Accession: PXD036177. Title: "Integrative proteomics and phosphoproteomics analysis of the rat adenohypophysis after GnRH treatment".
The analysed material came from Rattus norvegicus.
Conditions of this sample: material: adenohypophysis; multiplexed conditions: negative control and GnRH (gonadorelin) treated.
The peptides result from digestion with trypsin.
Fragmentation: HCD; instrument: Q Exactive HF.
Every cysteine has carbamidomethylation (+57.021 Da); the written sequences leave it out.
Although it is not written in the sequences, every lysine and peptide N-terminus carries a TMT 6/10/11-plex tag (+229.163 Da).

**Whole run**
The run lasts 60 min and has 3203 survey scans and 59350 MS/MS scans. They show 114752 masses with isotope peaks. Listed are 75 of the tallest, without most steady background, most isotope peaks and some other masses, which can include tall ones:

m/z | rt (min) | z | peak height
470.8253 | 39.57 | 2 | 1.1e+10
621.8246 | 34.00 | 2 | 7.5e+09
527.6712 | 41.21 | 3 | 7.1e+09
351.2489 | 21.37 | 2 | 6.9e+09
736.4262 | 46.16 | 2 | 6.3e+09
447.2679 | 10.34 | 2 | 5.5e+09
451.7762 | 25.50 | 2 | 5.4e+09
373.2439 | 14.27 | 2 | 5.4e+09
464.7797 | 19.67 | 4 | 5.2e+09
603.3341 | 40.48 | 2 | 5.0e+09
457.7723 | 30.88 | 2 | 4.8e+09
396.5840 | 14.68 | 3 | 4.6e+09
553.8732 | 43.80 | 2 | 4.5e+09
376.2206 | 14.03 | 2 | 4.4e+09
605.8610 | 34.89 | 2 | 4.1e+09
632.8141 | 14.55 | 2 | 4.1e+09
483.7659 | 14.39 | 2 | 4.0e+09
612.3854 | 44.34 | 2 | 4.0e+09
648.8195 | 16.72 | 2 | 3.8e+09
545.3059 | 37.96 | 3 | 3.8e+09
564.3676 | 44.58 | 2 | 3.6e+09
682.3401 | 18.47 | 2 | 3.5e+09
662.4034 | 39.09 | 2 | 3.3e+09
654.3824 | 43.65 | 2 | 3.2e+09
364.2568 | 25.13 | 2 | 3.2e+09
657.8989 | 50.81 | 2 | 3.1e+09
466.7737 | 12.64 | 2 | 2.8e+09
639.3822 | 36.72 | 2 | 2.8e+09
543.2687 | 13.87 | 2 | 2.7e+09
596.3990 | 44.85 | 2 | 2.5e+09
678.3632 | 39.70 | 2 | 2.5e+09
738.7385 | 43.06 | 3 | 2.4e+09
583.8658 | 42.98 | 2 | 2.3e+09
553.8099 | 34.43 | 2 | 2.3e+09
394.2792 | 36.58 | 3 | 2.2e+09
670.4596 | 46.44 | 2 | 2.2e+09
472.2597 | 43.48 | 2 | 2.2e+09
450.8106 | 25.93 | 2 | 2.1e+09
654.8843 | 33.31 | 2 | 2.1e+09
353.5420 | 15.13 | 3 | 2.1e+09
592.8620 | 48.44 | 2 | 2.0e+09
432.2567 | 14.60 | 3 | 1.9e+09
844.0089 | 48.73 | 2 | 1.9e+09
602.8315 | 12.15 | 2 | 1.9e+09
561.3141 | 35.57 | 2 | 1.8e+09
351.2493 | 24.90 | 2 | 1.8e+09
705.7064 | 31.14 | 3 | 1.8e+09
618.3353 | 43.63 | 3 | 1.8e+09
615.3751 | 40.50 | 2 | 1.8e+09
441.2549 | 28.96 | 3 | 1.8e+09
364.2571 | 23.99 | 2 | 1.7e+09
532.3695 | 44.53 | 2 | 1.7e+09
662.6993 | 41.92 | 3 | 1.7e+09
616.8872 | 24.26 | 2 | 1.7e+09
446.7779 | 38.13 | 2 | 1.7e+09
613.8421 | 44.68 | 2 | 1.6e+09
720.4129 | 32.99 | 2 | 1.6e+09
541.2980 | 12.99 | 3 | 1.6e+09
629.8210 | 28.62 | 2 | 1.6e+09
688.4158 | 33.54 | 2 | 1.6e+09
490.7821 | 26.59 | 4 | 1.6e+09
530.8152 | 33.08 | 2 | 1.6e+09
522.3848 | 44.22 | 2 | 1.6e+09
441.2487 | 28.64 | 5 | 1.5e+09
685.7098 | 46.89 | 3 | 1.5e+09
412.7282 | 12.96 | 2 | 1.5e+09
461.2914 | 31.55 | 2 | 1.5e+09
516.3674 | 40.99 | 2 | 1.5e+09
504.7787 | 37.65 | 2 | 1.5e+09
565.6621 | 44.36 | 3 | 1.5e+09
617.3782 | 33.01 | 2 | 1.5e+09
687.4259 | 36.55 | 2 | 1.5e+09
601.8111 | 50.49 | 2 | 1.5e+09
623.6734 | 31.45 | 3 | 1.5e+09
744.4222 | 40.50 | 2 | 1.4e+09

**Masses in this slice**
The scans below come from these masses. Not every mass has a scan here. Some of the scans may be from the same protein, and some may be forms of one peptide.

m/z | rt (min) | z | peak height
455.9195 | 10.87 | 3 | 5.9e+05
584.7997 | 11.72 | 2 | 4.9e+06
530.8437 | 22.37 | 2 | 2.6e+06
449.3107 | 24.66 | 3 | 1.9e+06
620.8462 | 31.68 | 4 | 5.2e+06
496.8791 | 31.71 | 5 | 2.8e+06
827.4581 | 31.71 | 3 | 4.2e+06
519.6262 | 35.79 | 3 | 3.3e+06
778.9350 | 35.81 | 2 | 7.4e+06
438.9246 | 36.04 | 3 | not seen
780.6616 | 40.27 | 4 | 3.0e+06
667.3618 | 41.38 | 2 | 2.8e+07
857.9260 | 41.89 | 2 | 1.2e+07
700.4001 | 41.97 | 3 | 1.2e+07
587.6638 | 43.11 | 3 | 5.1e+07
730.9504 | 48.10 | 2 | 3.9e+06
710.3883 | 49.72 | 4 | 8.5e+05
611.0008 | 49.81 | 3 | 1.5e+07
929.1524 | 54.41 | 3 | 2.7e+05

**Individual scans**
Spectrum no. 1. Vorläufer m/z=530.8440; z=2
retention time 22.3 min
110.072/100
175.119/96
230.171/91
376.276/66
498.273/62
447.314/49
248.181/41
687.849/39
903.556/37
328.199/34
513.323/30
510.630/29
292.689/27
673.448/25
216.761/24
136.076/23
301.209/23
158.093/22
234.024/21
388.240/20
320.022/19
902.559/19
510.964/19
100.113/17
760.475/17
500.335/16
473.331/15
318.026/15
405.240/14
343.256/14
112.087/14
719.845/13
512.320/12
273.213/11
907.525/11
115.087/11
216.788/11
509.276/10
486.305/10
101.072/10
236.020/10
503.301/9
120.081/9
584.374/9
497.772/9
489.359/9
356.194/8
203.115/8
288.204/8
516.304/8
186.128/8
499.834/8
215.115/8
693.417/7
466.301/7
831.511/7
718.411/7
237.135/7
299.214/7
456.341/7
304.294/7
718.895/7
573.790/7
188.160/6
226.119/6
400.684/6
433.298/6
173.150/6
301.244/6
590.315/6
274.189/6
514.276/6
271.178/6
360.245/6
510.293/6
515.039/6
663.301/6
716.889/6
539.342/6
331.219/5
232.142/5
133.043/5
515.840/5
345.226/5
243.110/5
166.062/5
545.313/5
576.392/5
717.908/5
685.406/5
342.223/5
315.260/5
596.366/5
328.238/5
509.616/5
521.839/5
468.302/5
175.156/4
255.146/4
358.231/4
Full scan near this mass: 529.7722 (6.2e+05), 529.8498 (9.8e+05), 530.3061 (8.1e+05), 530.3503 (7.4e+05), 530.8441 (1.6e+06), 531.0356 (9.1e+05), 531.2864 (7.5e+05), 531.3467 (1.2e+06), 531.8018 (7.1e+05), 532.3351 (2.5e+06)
ID: unknown

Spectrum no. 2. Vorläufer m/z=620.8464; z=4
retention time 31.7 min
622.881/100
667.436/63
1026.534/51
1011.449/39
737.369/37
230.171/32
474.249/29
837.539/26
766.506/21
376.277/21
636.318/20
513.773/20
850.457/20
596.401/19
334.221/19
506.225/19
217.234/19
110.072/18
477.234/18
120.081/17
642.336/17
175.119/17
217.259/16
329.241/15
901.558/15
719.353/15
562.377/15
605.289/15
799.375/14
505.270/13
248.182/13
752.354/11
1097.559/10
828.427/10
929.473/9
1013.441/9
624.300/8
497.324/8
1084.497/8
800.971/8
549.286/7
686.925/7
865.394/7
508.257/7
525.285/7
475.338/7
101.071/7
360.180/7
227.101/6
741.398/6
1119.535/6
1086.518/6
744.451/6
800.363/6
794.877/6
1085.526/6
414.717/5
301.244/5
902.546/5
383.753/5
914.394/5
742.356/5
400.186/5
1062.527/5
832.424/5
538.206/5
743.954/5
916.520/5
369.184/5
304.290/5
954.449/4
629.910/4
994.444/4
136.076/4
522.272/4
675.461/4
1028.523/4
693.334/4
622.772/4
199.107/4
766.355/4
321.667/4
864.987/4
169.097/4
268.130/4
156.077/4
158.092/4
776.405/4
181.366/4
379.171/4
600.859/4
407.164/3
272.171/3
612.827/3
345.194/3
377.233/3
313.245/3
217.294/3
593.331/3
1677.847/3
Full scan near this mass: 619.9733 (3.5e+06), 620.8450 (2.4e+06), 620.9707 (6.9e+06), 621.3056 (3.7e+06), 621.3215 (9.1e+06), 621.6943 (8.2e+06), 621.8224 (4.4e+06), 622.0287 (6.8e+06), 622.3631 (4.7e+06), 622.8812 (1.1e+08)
ID: SCFQQNNNKPEISVK (0.90)
Protein: Utrophin (Utrn, G3V7L1)
Fragment annotation: {"376.277": "y1 +K", "475.338": "y2 +V", "562.377": "y3 +S", "675.461": "y4 +I", "901.558": "y6 +PE", "629.910": "y7^2 +K", "686.925": "y8^2 +N", "743.954": "y9^2 +N", "800.971": "y10^2 +N", "864.987": "y11^2 +Q", "477.234": "b2 +SC", "624.300": "b3 +F", "752.354": "b4 +Q", "994.444": "b6 +QN", "101.071": "imm(Q)", "120.081": "imm(F)", "230.171": "intact tag", "744.451": "y9^2 iso1"}
Looks chimeric with: VPAVAVAPTSVHSSVGR [z=3] - y1 175.119, b3 497.324, y5 505.270, b4 596.401, y6 642.336, b5 667.436, y7 741.398, b6 766.506, y8 828.427, b7 837.539, y9 929.473, y10 1026.534

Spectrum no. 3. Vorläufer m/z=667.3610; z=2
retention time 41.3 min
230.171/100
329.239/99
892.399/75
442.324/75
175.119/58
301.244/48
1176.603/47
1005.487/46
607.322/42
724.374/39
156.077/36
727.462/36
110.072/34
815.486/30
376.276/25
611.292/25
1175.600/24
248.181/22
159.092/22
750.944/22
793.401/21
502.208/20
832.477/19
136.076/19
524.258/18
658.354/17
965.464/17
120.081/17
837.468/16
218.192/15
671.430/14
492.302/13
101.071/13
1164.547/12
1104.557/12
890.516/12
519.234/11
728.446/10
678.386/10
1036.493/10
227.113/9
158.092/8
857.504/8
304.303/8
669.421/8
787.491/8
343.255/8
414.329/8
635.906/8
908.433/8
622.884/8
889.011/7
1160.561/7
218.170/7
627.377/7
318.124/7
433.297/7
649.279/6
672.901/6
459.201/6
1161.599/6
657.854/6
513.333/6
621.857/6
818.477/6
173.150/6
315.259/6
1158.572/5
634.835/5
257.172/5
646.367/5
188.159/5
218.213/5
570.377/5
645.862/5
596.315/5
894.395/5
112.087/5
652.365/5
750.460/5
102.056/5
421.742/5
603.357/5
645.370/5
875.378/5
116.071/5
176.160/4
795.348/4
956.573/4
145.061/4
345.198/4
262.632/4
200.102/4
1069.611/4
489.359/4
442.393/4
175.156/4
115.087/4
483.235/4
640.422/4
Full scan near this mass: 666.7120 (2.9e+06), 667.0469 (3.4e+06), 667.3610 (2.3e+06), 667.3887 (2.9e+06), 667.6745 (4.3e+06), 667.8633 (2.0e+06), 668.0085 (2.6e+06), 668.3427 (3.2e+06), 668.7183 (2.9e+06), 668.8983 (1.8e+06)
ID: VLPEFPSCR (0.98)
Protein: Leucine rich repeat containing 40 (Lrrc40, A0A8I6GL58)
Fragment annotation: {"175.119": "y1 +R", "519.234": "y4 +PSC", "795.348": "y6 +EF", "892.399": "y7 +P", "1005.487": "y8 +L", "329.239": "b1 +V", "442.324": "b2 +L", "815.486": "b5 +PEF", "158.092": "y1-17", "318.124": "y2-17", "502.208": "y4-17", "649.279": "y5-17", "875.378": "y7-17", "301.244": "a1", "414.329": "a2", "787.491": "a5", "658.354": "precursor-18^2", "102.056": "imm(E)", "112.087": "imm(R-17)", "120.081": "imm(F)", "230.171": "intact tag"}

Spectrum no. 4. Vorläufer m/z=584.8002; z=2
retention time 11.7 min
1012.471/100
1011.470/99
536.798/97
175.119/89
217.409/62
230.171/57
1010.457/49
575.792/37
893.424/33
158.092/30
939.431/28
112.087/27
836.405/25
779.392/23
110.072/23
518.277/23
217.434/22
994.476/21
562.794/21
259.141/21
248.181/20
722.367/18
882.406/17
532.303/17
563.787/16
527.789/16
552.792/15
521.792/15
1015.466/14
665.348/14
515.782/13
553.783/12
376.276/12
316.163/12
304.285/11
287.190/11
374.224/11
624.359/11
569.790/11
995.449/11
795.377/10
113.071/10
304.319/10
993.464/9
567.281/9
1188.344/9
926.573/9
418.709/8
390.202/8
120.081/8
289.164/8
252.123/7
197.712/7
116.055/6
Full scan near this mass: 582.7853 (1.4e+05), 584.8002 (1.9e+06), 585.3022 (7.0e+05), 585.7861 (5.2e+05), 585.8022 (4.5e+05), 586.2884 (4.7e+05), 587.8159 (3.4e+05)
ID: GSGSFGGGGTR (0.99)
Protein: Aly/REF export factor (Alyref, M0RBB1)
Fragment annotation: {"175.119": "y1 +R", "390.202": "y4 +GGT", "795.377": "y9", "882.406": "y10 +S", "287.190": "b1 +G", "374.224": "b2 +S", "518.277": "b4 +GS", "665.348": "b5 +F", "722.367": "b6 +G", "779.392": "b7 +G", "836.405": "b8 +G", "893.424": "b9 +G", "994.476": "b10 +T", "158.092": "y1-17", "259.141": "y2-17", "316.163": "y3-17", "575.792": "precursor-18^2", "112.087": "imm(R-17)", "120.081": "imm(F)", "230.171": "intact tag"}

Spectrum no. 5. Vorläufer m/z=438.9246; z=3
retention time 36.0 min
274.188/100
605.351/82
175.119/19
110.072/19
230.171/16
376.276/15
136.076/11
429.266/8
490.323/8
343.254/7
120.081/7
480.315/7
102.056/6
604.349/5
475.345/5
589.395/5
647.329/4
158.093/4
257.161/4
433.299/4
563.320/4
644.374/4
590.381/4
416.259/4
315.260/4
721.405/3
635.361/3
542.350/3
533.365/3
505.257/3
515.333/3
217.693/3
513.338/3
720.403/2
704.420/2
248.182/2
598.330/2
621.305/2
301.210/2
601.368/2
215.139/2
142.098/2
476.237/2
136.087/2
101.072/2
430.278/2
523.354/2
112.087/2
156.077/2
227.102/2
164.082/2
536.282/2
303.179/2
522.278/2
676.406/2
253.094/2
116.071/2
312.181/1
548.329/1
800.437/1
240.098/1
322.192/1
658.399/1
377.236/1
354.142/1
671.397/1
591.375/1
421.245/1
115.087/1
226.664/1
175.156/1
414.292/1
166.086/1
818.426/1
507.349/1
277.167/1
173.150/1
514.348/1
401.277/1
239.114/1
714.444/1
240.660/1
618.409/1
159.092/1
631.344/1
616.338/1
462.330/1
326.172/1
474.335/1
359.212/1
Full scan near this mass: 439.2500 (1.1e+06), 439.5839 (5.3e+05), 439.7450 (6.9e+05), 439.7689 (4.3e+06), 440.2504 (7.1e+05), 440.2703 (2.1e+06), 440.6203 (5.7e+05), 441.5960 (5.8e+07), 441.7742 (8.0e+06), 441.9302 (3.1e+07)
ID: AQIEEVLQR (0.90)
Protein: Utrophin (Utrn, G3V7L1)
Fragment annotation: {"175.119": "y1 +R", "303.179": "y2 +Q", "416.259": "y3 +L", "515.333": "y4 +V", "644.374": "y5 +E", "301.210": "b1 +A", "429.266": "b2 +Q", "542.350": "b3 +I", "671.397": "b4 +E", "800.437": "b5 +E", "158.093": "y1-17", "401.277": "a2", "514.348": "a3", "101.072": "imm(Q)", "102.056": "imm(E)", "112.087": "imm(R-17)", "230.171": "intact tag"}

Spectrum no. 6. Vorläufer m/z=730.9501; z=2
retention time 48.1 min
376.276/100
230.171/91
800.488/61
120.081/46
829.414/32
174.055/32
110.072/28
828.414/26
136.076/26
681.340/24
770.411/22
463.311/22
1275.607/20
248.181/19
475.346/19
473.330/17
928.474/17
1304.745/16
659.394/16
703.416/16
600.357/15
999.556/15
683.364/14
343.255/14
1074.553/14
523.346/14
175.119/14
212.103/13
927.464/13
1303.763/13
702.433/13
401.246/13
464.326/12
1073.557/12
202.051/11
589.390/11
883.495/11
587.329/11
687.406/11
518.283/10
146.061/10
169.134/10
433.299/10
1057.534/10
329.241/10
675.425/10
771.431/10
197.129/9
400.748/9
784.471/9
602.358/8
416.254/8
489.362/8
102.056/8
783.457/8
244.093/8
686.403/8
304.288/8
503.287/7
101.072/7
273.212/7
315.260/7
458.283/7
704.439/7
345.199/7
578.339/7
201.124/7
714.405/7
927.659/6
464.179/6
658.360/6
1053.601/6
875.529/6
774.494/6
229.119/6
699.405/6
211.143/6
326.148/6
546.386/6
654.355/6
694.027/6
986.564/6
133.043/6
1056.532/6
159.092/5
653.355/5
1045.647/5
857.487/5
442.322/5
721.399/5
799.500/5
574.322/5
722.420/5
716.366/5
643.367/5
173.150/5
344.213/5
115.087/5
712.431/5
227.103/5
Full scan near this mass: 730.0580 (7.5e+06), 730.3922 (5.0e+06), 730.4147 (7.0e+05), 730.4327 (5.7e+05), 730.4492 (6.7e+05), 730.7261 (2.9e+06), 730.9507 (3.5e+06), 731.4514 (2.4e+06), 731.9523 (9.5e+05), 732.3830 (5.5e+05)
ID: WSALVAEVK (0.90)
Protein: Utrophin (Utrn, G3V7L1)
Fragment annotation: {"376.276": "y1 +K", "475.346": "y2 +V", "675.425": "y4 +AE", "774.494": "y5 +V", "1045.647": "y8 +SAL", "416.254": "b1 +W", "503.287": "b2 +S", "574.322": "b3 +A", "687.406": "b4 +L", "986.564": "b7 +VAE", "102.056": "imm(E)", "159.092": "imm(W)", "230.171": "intact tag"}

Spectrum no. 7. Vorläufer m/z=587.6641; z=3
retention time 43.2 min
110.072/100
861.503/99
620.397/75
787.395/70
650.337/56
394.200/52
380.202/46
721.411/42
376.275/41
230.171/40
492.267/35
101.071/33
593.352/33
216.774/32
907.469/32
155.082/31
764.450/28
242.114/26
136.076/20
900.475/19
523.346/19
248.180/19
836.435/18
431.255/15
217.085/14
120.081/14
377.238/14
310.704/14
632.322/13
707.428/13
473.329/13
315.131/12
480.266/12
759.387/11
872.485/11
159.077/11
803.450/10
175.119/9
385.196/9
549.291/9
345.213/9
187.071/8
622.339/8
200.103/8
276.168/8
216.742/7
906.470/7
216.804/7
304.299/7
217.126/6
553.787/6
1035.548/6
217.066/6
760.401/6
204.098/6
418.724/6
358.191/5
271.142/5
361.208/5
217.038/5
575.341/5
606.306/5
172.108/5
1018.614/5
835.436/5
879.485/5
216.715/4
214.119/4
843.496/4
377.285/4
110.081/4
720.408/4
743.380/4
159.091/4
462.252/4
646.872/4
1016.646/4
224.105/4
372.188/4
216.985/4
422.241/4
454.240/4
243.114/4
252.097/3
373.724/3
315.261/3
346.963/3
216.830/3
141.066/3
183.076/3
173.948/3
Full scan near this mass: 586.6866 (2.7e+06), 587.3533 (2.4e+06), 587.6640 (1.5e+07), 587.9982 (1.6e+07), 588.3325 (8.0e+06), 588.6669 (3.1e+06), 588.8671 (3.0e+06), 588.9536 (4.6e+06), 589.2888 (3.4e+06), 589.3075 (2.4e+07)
ID: no peptide assigned

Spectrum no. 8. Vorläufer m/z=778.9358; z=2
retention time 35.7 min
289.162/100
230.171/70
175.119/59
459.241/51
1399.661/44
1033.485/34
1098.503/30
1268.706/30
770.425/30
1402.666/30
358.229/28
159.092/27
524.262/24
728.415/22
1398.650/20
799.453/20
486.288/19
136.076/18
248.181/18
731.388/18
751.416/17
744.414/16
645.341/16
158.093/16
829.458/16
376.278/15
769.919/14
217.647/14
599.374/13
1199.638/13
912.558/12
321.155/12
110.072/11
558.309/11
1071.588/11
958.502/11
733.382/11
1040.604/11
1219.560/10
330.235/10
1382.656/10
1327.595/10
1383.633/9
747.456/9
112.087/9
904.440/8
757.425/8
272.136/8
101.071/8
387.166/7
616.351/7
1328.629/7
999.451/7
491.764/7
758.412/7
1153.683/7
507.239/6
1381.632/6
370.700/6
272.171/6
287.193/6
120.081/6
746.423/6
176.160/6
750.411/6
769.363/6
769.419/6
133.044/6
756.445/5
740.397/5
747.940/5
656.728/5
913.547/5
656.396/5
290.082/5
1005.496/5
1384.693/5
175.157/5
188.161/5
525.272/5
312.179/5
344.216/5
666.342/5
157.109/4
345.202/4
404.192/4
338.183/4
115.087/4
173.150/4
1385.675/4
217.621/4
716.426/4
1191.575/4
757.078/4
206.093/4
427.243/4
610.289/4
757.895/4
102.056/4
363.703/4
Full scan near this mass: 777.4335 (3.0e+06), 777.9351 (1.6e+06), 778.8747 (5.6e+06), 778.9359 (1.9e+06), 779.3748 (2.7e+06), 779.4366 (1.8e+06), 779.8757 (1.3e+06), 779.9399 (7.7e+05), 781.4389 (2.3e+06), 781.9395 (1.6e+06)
ID: QQLEALQLDGGR (0.99)
Protein: Keratin, type II cytoskeletal 7 (Krt7, A6KCP5) (or a close relative)
Fragment annotation: {"175.119": "y1 +R", "289.162": "y3 +GG", "404.192": "y4 +D", "645.341": "y6 +QL", "758.412": "y7 +L", "829.458": "y8 +A", "958.502": "y9 +E", "1071.588": "y10 +L", "1199.638": "y11 +Q", "358.229": "b1 +Q", "486.288": "b2 +Q", "599.374": "b3 +L", "728.415": "b4 +E", "799.453": "b5 +A", "1040.604": "b7 +LQ", "1153.683": "b8 +L", "1268.706": "b9 +D", "157.109": "y1-18", "158.093": "y1-17", "272.136": "y3-17", "387.166": "y4-17", "740.397": "y7-18", "330.235": "a1", "769.919": "precursor-18^2", "770.425": "precursor-17^2", "101.071": "imm(Q)", "102.056": "imm(E)", "112.087": "imm(R-17)", "230.171": "intact tag"}
Looks chimeric with: GGDVSVCEWYR [z=2] - y2 338.183, b2 344.216, b3 459.241, y3 524.262, b4 558.309, b6 744.414, b7 904.440, b8 1033.485, y8 1098.503, b9 1219.560

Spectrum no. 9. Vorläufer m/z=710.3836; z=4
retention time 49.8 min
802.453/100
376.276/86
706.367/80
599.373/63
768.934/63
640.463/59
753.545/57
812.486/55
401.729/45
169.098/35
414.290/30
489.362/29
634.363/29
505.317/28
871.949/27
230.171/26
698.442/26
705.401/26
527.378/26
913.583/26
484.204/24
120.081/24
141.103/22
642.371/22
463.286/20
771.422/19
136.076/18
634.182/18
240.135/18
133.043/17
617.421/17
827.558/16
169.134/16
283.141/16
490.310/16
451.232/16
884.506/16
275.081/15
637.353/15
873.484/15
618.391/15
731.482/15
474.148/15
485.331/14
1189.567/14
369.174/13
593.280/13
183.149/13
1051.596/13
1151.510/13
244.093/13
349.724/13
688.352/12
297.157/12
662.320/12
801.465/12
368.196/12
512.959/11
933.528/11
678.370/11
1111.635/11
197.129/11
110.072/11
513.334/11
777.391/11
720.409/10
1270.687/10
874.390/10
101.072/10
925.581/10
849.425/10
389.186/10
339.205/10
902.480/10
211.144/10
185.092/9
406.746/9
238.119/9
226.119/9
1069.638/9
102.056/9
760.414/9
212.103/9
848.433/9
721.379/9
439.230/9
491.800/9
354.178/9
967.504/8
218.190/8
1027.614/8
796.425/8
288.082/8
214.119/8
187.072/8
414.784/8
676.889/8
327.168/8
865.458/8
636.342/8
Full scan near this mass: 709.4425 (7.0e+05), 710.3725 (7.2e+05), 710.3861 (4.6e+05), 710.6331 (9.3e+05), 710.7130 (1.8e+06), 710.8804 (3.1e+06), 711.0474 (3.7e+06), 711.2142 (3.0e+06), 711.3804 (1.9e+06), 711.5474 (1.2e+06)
ID: M[+15.9949]ESLPVGDDLPSLQNLLEEHK (0.99)
Protein: Utrophin (Utrn, G3V7L1)
Fragment annotation: {"376.276": "y1 +K", "513.334": "y2 +H", "642.371": "y3 +E", "771.422": "y4 +E", "884.506": "y5 +L", "1111.635": "y7 +NL", "676.889": "y9^2 +LQ", "720.409": "y10^2 +S", "768.934": "y11^2 +P", "512.959": "y11^3", "593.280": "b3 +M[+15.9949]ES", "706.367": "b4 +L", "902.480": "b6 +PV", "1189.567": "b9 +GDD", "760.414": "y11-17^2", "688.352": "b4-18", "678.370": "a4", "288.082": "int(GDD)", "484.204": "int(PVGDD)", "101.072": "imm(Q)", "102.056": "imm(E)", "110.072": "imm(H)", "230.171": "intact tag"}

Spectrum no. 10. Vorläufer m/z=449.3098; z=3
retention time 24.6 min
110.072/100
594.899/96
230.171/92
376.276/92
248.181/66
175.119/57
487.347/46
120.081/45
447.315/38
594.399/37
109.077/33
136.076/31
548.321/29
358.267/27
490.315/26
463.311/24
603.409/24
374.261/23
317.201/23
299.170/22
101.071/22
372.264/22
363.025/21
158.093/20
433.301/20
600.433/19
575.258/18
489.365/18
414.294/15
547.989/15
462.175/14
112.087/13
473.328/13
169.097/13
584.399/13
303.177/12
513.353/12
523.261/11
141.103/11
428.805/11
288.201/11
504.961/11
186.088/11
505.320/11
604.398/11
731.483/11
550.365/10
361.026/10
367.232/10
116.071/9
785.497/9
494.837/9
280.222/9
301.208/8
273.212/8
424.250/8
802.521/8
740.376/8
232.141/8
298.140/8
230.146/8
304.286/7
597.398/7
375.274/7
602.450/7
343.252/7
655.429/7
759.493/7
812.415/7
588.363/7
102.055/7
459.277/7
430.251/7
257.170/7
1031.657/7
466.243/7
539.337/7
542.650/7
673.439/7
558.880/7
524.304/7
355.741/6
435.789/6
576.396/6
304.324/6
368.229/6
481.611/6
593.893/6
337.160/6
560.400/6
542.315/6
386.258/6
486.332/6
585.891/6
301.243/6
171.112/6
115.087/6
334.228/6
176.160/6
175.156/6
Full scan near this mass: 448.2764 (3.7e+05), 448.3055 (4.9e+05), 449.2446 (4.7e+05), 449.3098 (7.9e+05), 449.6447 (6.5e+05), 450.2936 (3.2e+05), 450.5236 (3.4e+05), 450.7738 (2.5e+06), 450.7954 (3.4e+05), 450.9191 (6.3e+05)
ID: KGVLGGK (0.90)
Protein: Ribosome biogenesis regulatory protein homolog (Rrs1, A1A5P2)
Fragment annotation: {"376.276": "y1 +K", "433.301": "y2 +G", "490.315": "y3 +G", "603.409": "y4 +L", "759.493": "y6 +GV", "372.264": "b3^2 +KGV", "428.805": "b4^2 +L", "358.267": "y1-18", "230.171": "intact tag"}

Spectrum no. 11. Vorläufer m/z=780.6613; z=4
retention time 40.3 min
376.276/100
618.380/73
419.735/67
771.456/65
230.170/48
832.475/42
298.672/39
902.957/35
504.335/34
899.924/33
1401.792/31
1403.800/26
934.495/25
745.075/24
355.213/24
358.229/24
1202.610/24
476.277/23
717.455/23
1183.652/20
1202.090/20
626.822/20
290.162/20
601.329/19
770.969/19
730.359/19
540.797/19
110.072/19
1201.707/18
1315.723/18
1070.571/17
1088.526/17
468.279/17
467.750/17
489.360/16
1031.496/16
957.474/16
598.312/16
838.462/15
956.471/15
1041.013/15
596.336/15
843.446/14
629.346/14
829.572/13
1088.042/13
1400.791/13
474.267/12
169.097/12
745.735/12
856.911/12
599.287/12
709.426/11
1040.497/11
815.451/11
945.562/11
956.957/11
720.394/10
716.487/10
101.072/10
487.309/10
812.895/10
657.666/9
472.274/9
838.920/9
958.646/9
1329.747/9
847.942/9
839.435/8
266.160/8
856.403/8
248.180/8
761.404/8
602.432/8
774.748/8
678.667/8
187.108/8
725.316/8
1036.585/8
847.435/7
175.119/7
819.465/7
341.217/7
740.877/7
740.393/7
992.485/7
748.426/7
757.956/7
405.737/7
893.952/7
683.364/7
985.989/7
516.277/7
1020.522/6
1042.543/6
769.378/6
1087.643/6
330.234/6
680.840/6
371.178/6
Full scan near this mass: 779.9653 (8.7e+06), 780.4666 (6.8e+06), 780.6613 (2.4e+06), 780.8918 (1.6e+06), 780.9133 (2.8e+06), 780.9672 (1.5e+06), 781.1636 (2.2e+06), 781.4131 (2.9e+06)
ID: THQLELEDGLSSHQPCLIDVNQK (0.99)
Protein: Utrophin (Utrn, G3V7L1)
Fragment annotation: {"376.276": "y1 +K", "504.335": "y2 +Q", "618.380": "y3 +N", "717.455": "y4 +V", "832.475": "y5 +D", "945.562": "y6 +I", "1315.723": "y9 +PCL", "934.495": "y14^2", "1020.522": "y16^2 +DG", "468.279": "b2 +TH", "596.336": "b3 +Q", "298.672": "b3^2", "709.426": "b4 +L", "355.213": "b4^2", "838.462": "b5 +E", "419.735": "b5^2", "476.277": "b6^2 +L", "540.797": "b7^2 +E", "598.312": "b8^2 +D", "626.822": "b9^2 +G", "683.364": "b10^2 +L", "838.920": "b13^2 +SSH", "902.957": "b14^2 +Q", "1031.496": "b16^2 +PC", "1088.042": "b17^2 +L", "1202.090": "b19^2 +ID", "487.309": "y2-17", "815.451": "y5-17", "601.329": "y8-17^2", "290.162": "b3-17^2", "893.952": "b14-18^2", "371.178": "int(PCL)", "599.287": "int(PCLID)", "101.072": "imm(Q)", "110.072": "imm(H)", "230.170": "intact tag"}
Looks chimeric with: QNEELNLLK [z=2] - b2 472.274, y2 489.360, y4 716.487, b4 730.359, y5 829.572, b5 843.446, b7 1070.571, b8 1183.652, y8 1201.707

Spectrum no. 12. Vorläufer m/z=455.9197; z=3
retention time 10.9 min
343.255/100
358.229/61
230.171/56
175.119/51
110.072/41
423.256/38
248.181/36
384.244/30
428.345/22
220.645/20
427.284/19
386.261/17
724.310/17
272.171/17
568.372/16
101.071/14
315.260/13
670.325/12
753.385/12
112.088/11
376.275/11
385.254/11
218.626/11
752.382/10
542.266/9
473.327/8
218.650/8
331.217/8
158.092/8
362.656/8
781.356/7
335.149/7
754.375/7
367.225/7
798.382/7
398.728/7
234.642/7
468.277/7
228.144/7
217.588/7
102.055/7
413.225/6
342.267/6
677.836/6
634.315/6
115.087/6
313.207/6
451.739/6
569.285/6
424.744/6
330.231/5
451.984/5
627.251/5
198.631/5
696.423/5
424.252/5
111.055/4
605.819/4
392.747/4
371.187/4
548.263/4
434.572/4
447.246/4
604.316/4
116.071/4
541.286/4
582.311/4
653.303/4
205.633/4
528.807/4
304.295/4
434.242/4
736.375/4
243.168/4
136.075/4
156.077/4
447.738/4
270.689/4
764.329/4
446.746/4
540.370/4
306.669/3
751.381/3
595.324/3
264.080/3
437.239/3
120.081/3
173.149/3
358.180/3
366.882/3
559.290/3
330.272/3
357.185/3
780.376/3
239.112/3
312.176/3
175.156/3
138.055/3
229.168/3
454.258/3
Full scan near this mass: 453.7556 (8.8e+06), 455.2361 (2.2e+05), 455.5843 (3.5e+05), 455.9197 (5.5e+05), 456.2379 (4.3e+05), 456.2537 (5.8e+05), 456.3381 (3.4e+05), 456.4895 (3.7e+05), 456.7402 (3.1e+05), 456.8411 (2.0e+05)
ID: QPLQQETHR (0.99)
Protein: Follistatin-like 4 (Fstl4, A0A8I5ZYD0)
Fragment annotation: {"175.119": "y1 +R", "312.176": "y2 +H", "413.225": "y3 +T", "542.266": "y4 +E", "670.325": "y5 +Q", "798.382": "y6 +Q", "358.229": "b1 +Q", "568.372": "b3 +PL", "696.423": "b4 +Q", "158.092": "y1-17", "653.303": "y5-17", "780.376": "y6-18", "781.356": "y6-17", "330.231": "a1", "427.284": "a2", "540.370": "a3", "101.071": "imm(Q)", "102.055": "imm(E)", "110.072": "imm(H)", "112.088": "imm(R-17)", "230.171": "intact tag"}

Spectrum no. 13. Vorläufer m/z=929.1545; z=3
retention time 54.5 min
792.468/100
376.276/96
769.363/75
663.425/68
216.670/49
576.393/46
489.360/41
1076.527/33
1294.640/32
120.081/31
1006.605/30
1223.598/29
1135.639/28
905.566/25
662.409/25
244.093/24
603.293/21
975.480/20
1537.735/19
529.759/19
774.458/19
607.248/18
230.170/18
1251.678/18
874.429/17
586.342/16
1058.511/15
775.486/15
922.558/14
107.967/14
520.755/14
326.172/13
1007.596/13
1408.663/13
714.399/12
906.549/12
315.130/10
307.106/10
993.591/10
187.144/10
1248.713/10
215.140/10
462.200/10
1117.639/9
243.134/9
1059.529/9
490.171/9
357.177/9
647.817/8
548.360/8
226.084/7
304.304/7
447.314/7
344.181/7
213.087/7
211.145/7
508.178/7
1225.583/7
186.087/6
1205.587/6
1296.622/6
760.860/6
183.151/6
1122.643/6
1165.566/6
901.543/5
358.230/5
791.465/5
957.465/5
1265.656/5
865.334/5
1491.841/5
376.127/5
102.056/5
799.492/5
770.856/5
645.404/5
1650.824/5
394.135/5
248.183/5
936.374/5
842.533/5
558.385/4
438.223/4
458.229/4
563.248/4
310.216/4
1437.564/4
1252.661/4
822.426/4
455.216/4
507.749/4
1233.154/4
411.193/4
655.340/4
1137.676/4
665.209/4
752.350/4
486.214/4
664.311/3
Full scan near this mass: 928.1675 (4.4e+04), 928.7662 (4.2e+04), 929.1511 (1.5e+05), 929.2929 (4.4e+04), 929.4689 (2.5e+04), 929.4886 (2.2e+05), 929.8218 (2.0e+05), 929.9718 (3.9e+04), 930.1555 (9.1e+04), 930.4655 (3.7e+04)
ID: QLDQCTTFANEIETIESSLK (0.99)
Protein: Utrophin (Utrn, G3V7L1)
Fragment annotation: {"376.276": "y1 +K", "489.360": "y2 +L", "576.393": "y3 +S", "663.425": "y4 +S", "792.468": "y5 +E", "1006.605": "y7 +TI", "1135.639": "y8 +E", "1248.713": "y9 +I", "358.230": "b1 +Q", "586.342": "b3 +LD", "714.399": "b4 +Q", "874.429": "b5 +C", "975.480": "b6 +T", "1076.527": "b7 +T", "1223.598": "b8 +F", "1294.640": "b9 +A", "1408.663": "b10 +N", "1537.735": "b11 +E", "1650.824": "b12 +I", "558.385": "y3-18", "774.458": "y5-18", "1117.639": "y8-18", "957.465": "b6-18", "1058.511": "b7-18", "1205.587": "b8-18", "186.087": "int(AN)", "187.144": "int(TI-28)", "215.140": "int(TI)", "243.134": "int(EI)", "244.093": "int(DQ)", "315.130": "int(ANE)", "326.172": "int(IET-18)", "344.181": "int(IET)", "357.177": "int(LDQ)", "462.200": "int(FANE)", "102.056": "imm(E)", "120.081": "imm(F)", "230.170": "intact tag"}

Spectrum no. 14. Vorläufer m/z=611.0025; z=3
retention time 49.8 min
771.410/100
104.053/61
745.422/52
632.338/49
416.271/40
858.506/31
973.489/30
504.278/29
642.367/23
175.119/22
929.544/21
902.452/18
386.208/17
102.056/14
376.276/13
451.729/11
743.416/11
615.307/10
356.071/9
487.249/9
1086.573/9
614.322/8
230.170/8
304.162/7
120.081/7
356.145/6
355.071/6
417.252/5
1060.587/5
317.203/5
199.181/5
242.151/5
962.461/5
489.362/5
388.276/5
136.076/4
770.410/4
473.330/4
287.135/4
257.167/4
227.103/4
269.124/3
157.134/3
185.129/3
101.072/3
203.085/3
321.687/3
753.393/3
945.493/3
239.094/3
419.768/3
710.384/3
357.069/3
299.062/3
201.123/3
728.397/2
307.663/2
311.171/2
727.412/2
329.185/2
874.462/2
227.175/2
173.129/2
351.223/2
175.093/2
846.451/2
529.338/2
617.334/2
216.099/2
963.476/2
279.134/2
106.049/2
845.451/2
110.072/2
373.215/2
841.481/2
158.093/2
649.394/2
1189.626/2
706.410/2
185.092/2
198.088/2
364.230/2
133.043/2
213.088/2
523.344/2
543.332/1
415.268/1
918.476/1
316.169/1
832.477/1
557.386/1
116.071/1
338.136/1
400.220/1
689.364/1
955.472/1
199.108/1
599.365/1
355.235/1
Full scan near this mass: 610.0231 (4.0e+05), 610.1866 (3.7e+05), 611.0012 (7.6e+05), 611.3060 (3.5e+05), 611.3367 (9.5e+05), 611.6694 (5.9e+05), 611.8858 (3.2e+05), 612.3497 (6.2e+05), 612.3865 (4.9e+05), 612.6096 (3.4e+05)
ID: SVPEEMALLQSLER (0.99)
Protein: Leucine rich repeat containing 40 (Lrrc40, A0A8I6GL58)
Fragment annotation: {"175.119": "y1 +R", "304.162": "y2 +E", "504.278": "y4 +SL", "632.338": "y5 +Q", "745.422": "y6 +L", "373.215": "y6^2", "858.506": "y7 +L", "929.544": "y8 +A", "1060.587": "y9 +M", "1189.626": "y10 +E", "317.203": "b1 +S", "416.271": "b2 +V", "642.367": "b4 +PE", "771.410": "b5 +E", "902.452": "b6 +M", "973.489": "b7 +A", "1086.573": "b8 +L", "158.093": "y1-17", "287.135": "y2-17", "400.220": "y3-17", "487.249": "y4-17", "614.322": "y5-18", "615.307": "y5-17", "307.663": "y5-18^2", "727.412": "y6-18", "728.397": "y6-17", "841.481": "y7-17", "753.393": "b5-18", "955.472": "b7-18", "388.276": "a2", "743.416": "a5", "874.462": "a6", "945.493": "a7", "157.134": "int(AL-28)", "173.129": "int(SL-28)", "185.129": "int(AL)", "198.088": "int(QS-18)", "199.108": "int(PE-28)", "199.181": "int(LL-28)", "201.123": "int(SL)", "203.085": "int(MA)", "216.099": "int(QS)", "227.103": "int(PE)", "227.175": "int(LL)", "242.151": "int(LQ)", "311.171": "int(LQS-18)", "316.169": "int(MAL)", "329.185": "int(LQS)", "338.136": "int(PEE-18)", "355.235": "int(LLQ)", "356.145": "int(PEE)", "101.072": "imm(Q)", "102.056": "imm(E)", "104.053": "imm(M)", "230.170": "intact tag"}

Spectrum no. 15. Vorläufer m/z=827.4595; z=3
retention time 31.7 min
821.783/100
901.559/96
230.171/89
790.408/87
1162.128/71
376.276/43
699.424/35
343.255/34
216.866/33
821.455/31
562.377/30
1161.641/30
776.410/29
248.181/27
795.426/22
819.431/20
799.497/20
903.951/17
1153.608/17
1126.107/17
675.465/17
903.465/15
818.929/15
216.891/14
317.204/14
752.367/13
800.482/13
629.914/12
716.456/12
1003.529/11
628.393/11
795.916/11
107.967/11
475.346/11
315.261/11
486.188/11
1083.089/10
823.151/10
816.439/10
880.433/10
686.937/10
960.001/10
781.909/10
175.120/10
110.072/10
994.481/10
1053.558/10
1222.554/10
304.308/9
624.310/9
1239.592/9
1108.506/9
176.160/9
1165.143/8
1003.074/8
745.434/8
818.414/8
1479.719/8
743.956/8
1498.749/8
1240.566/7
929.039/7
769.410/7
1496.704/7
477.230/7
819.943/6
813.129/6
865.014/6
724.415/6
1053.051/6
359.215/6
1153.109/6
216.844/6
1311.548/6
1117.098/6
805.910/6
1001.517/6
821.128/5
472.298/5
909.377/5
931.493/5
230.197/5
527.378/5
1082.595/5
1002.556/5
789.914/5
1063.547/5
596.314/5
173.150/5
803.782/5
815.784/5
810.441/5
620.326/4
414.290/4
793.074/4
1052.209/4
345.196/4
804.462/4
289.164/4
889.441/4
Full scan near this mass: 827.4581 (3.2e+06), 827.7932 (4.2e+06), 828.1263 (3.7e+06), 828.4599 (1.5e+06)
Same neutral mass as scan 2, in a different charge state and at about the same time. Shared peaks include that scan's y1, y2, y3, y4, y6, y7^2, y8^2 and y9^2.
ID: SCFQQNNNKPEISVK (0.99)
Protein: Utrophin (Utrn, G3V7L1)
Fragment annotation: {"376.276": "y1 +K", "475.346": "y2 +V", "562.377": "y3 +S", "675.465": "y4 +I", "901.559": "y6 +PE", "629.914": "y7^2 +K", "686.937": "y8^2 +N", "743.956": "y9^2 +N", "865.014": "y11^2 +QN", "929.039": "y12^2 +Q", "1002.556": "y13^2 +F", "1082.595": "y14^2 +C", "317.204": "b1 +S", "477.230": "b2 +C", "624.310": "b3 +F", "752.367": "b4 +Q", "880.433": "b5 +Q", "994.481": "b6 +N", "1108.506": "b7 +N", "1222.554": "b8 +N", "790.408": "b9^2 +K", "903.465": "b11^2 +PE", "960.001": "b12^2 +I", "1003.529": "b13^2 +S", "1053.051": "b14^2 +V", "781.909": "b9-17^2", "596.314": "a3", "821.455": "precursor-18^3", "821.783": "precursor-17^3", "230.171": "intact tag", "1053.558": "b14^2 iso1", "1083.089": "y14^2 iso1"}

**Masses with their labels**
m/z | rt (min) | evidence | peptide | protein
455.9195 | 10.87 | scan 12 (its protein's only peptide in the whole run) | QPLQQETHR | Fstl4 (rests on one peptide)
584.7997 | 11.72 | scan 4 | GSGSFGGGGTR | Alyref
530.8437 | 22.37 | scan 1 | unassigned | -
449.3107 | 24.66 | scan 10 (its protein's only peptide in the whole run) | KGVLGGK | Rrs1 (rests on one peptide)
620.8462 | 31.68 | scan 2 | SCFQQNNNKPEISVK | Utrn
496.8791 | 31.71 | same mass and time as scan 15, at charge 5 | SCFQQNNNKPEISVK | Utrn
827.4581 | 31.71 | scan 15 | SCFQQNNNKPEISVK | Utrn
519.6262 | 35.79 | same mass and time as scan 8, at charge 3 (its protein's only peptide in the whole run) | QQLEALQLDGGR | Krt7 (or a close relative) (rests on one peptide)
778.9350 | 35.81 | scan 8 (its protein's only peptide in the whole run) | QQLEALQLDGGR | Krt7 (or a close relative) (rests on one peptide)
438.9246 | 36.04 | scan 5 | AQIEEVLQR | Utrn
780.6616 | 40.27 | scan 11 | THQLELEDGLSSHQPCLIDVNQK | Utrn
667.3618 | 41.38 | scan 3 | VLPEFPSCR | Lrrc40
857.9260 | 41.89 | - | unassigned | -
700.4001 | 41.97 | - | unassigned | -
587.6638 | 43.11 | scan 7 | unassigned | -
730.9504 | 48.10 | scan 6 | WSALVAEVK | Utrn
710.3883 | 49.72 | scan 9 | M[+15.9949]ESLPVGDDLPSLQNLLEEHK | Utrn
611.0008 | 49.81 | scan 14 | SVPEEMALLQSLER | Lrrc40
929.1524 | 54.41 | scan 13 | QLDQCTTFANEIETIESSLK | Utrn

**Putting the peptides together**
- Scans 2, 5, 6, 9, 11, 13 and 15: 6 peptides of Utrophin (Utrn, G3V7L1). These scans cover residues 444-464, 1055-1074, 1799-1807, 2006-2028, 2055-2063 and 3009-3023 of its 3419 residues.
- Scans 3 and 14: 2 peptides of Leucine rich repeat containing 40 (Lrrc40, A0A8I6GL58). These scans cover residues 257-265 and 303-316 of its 602 residues.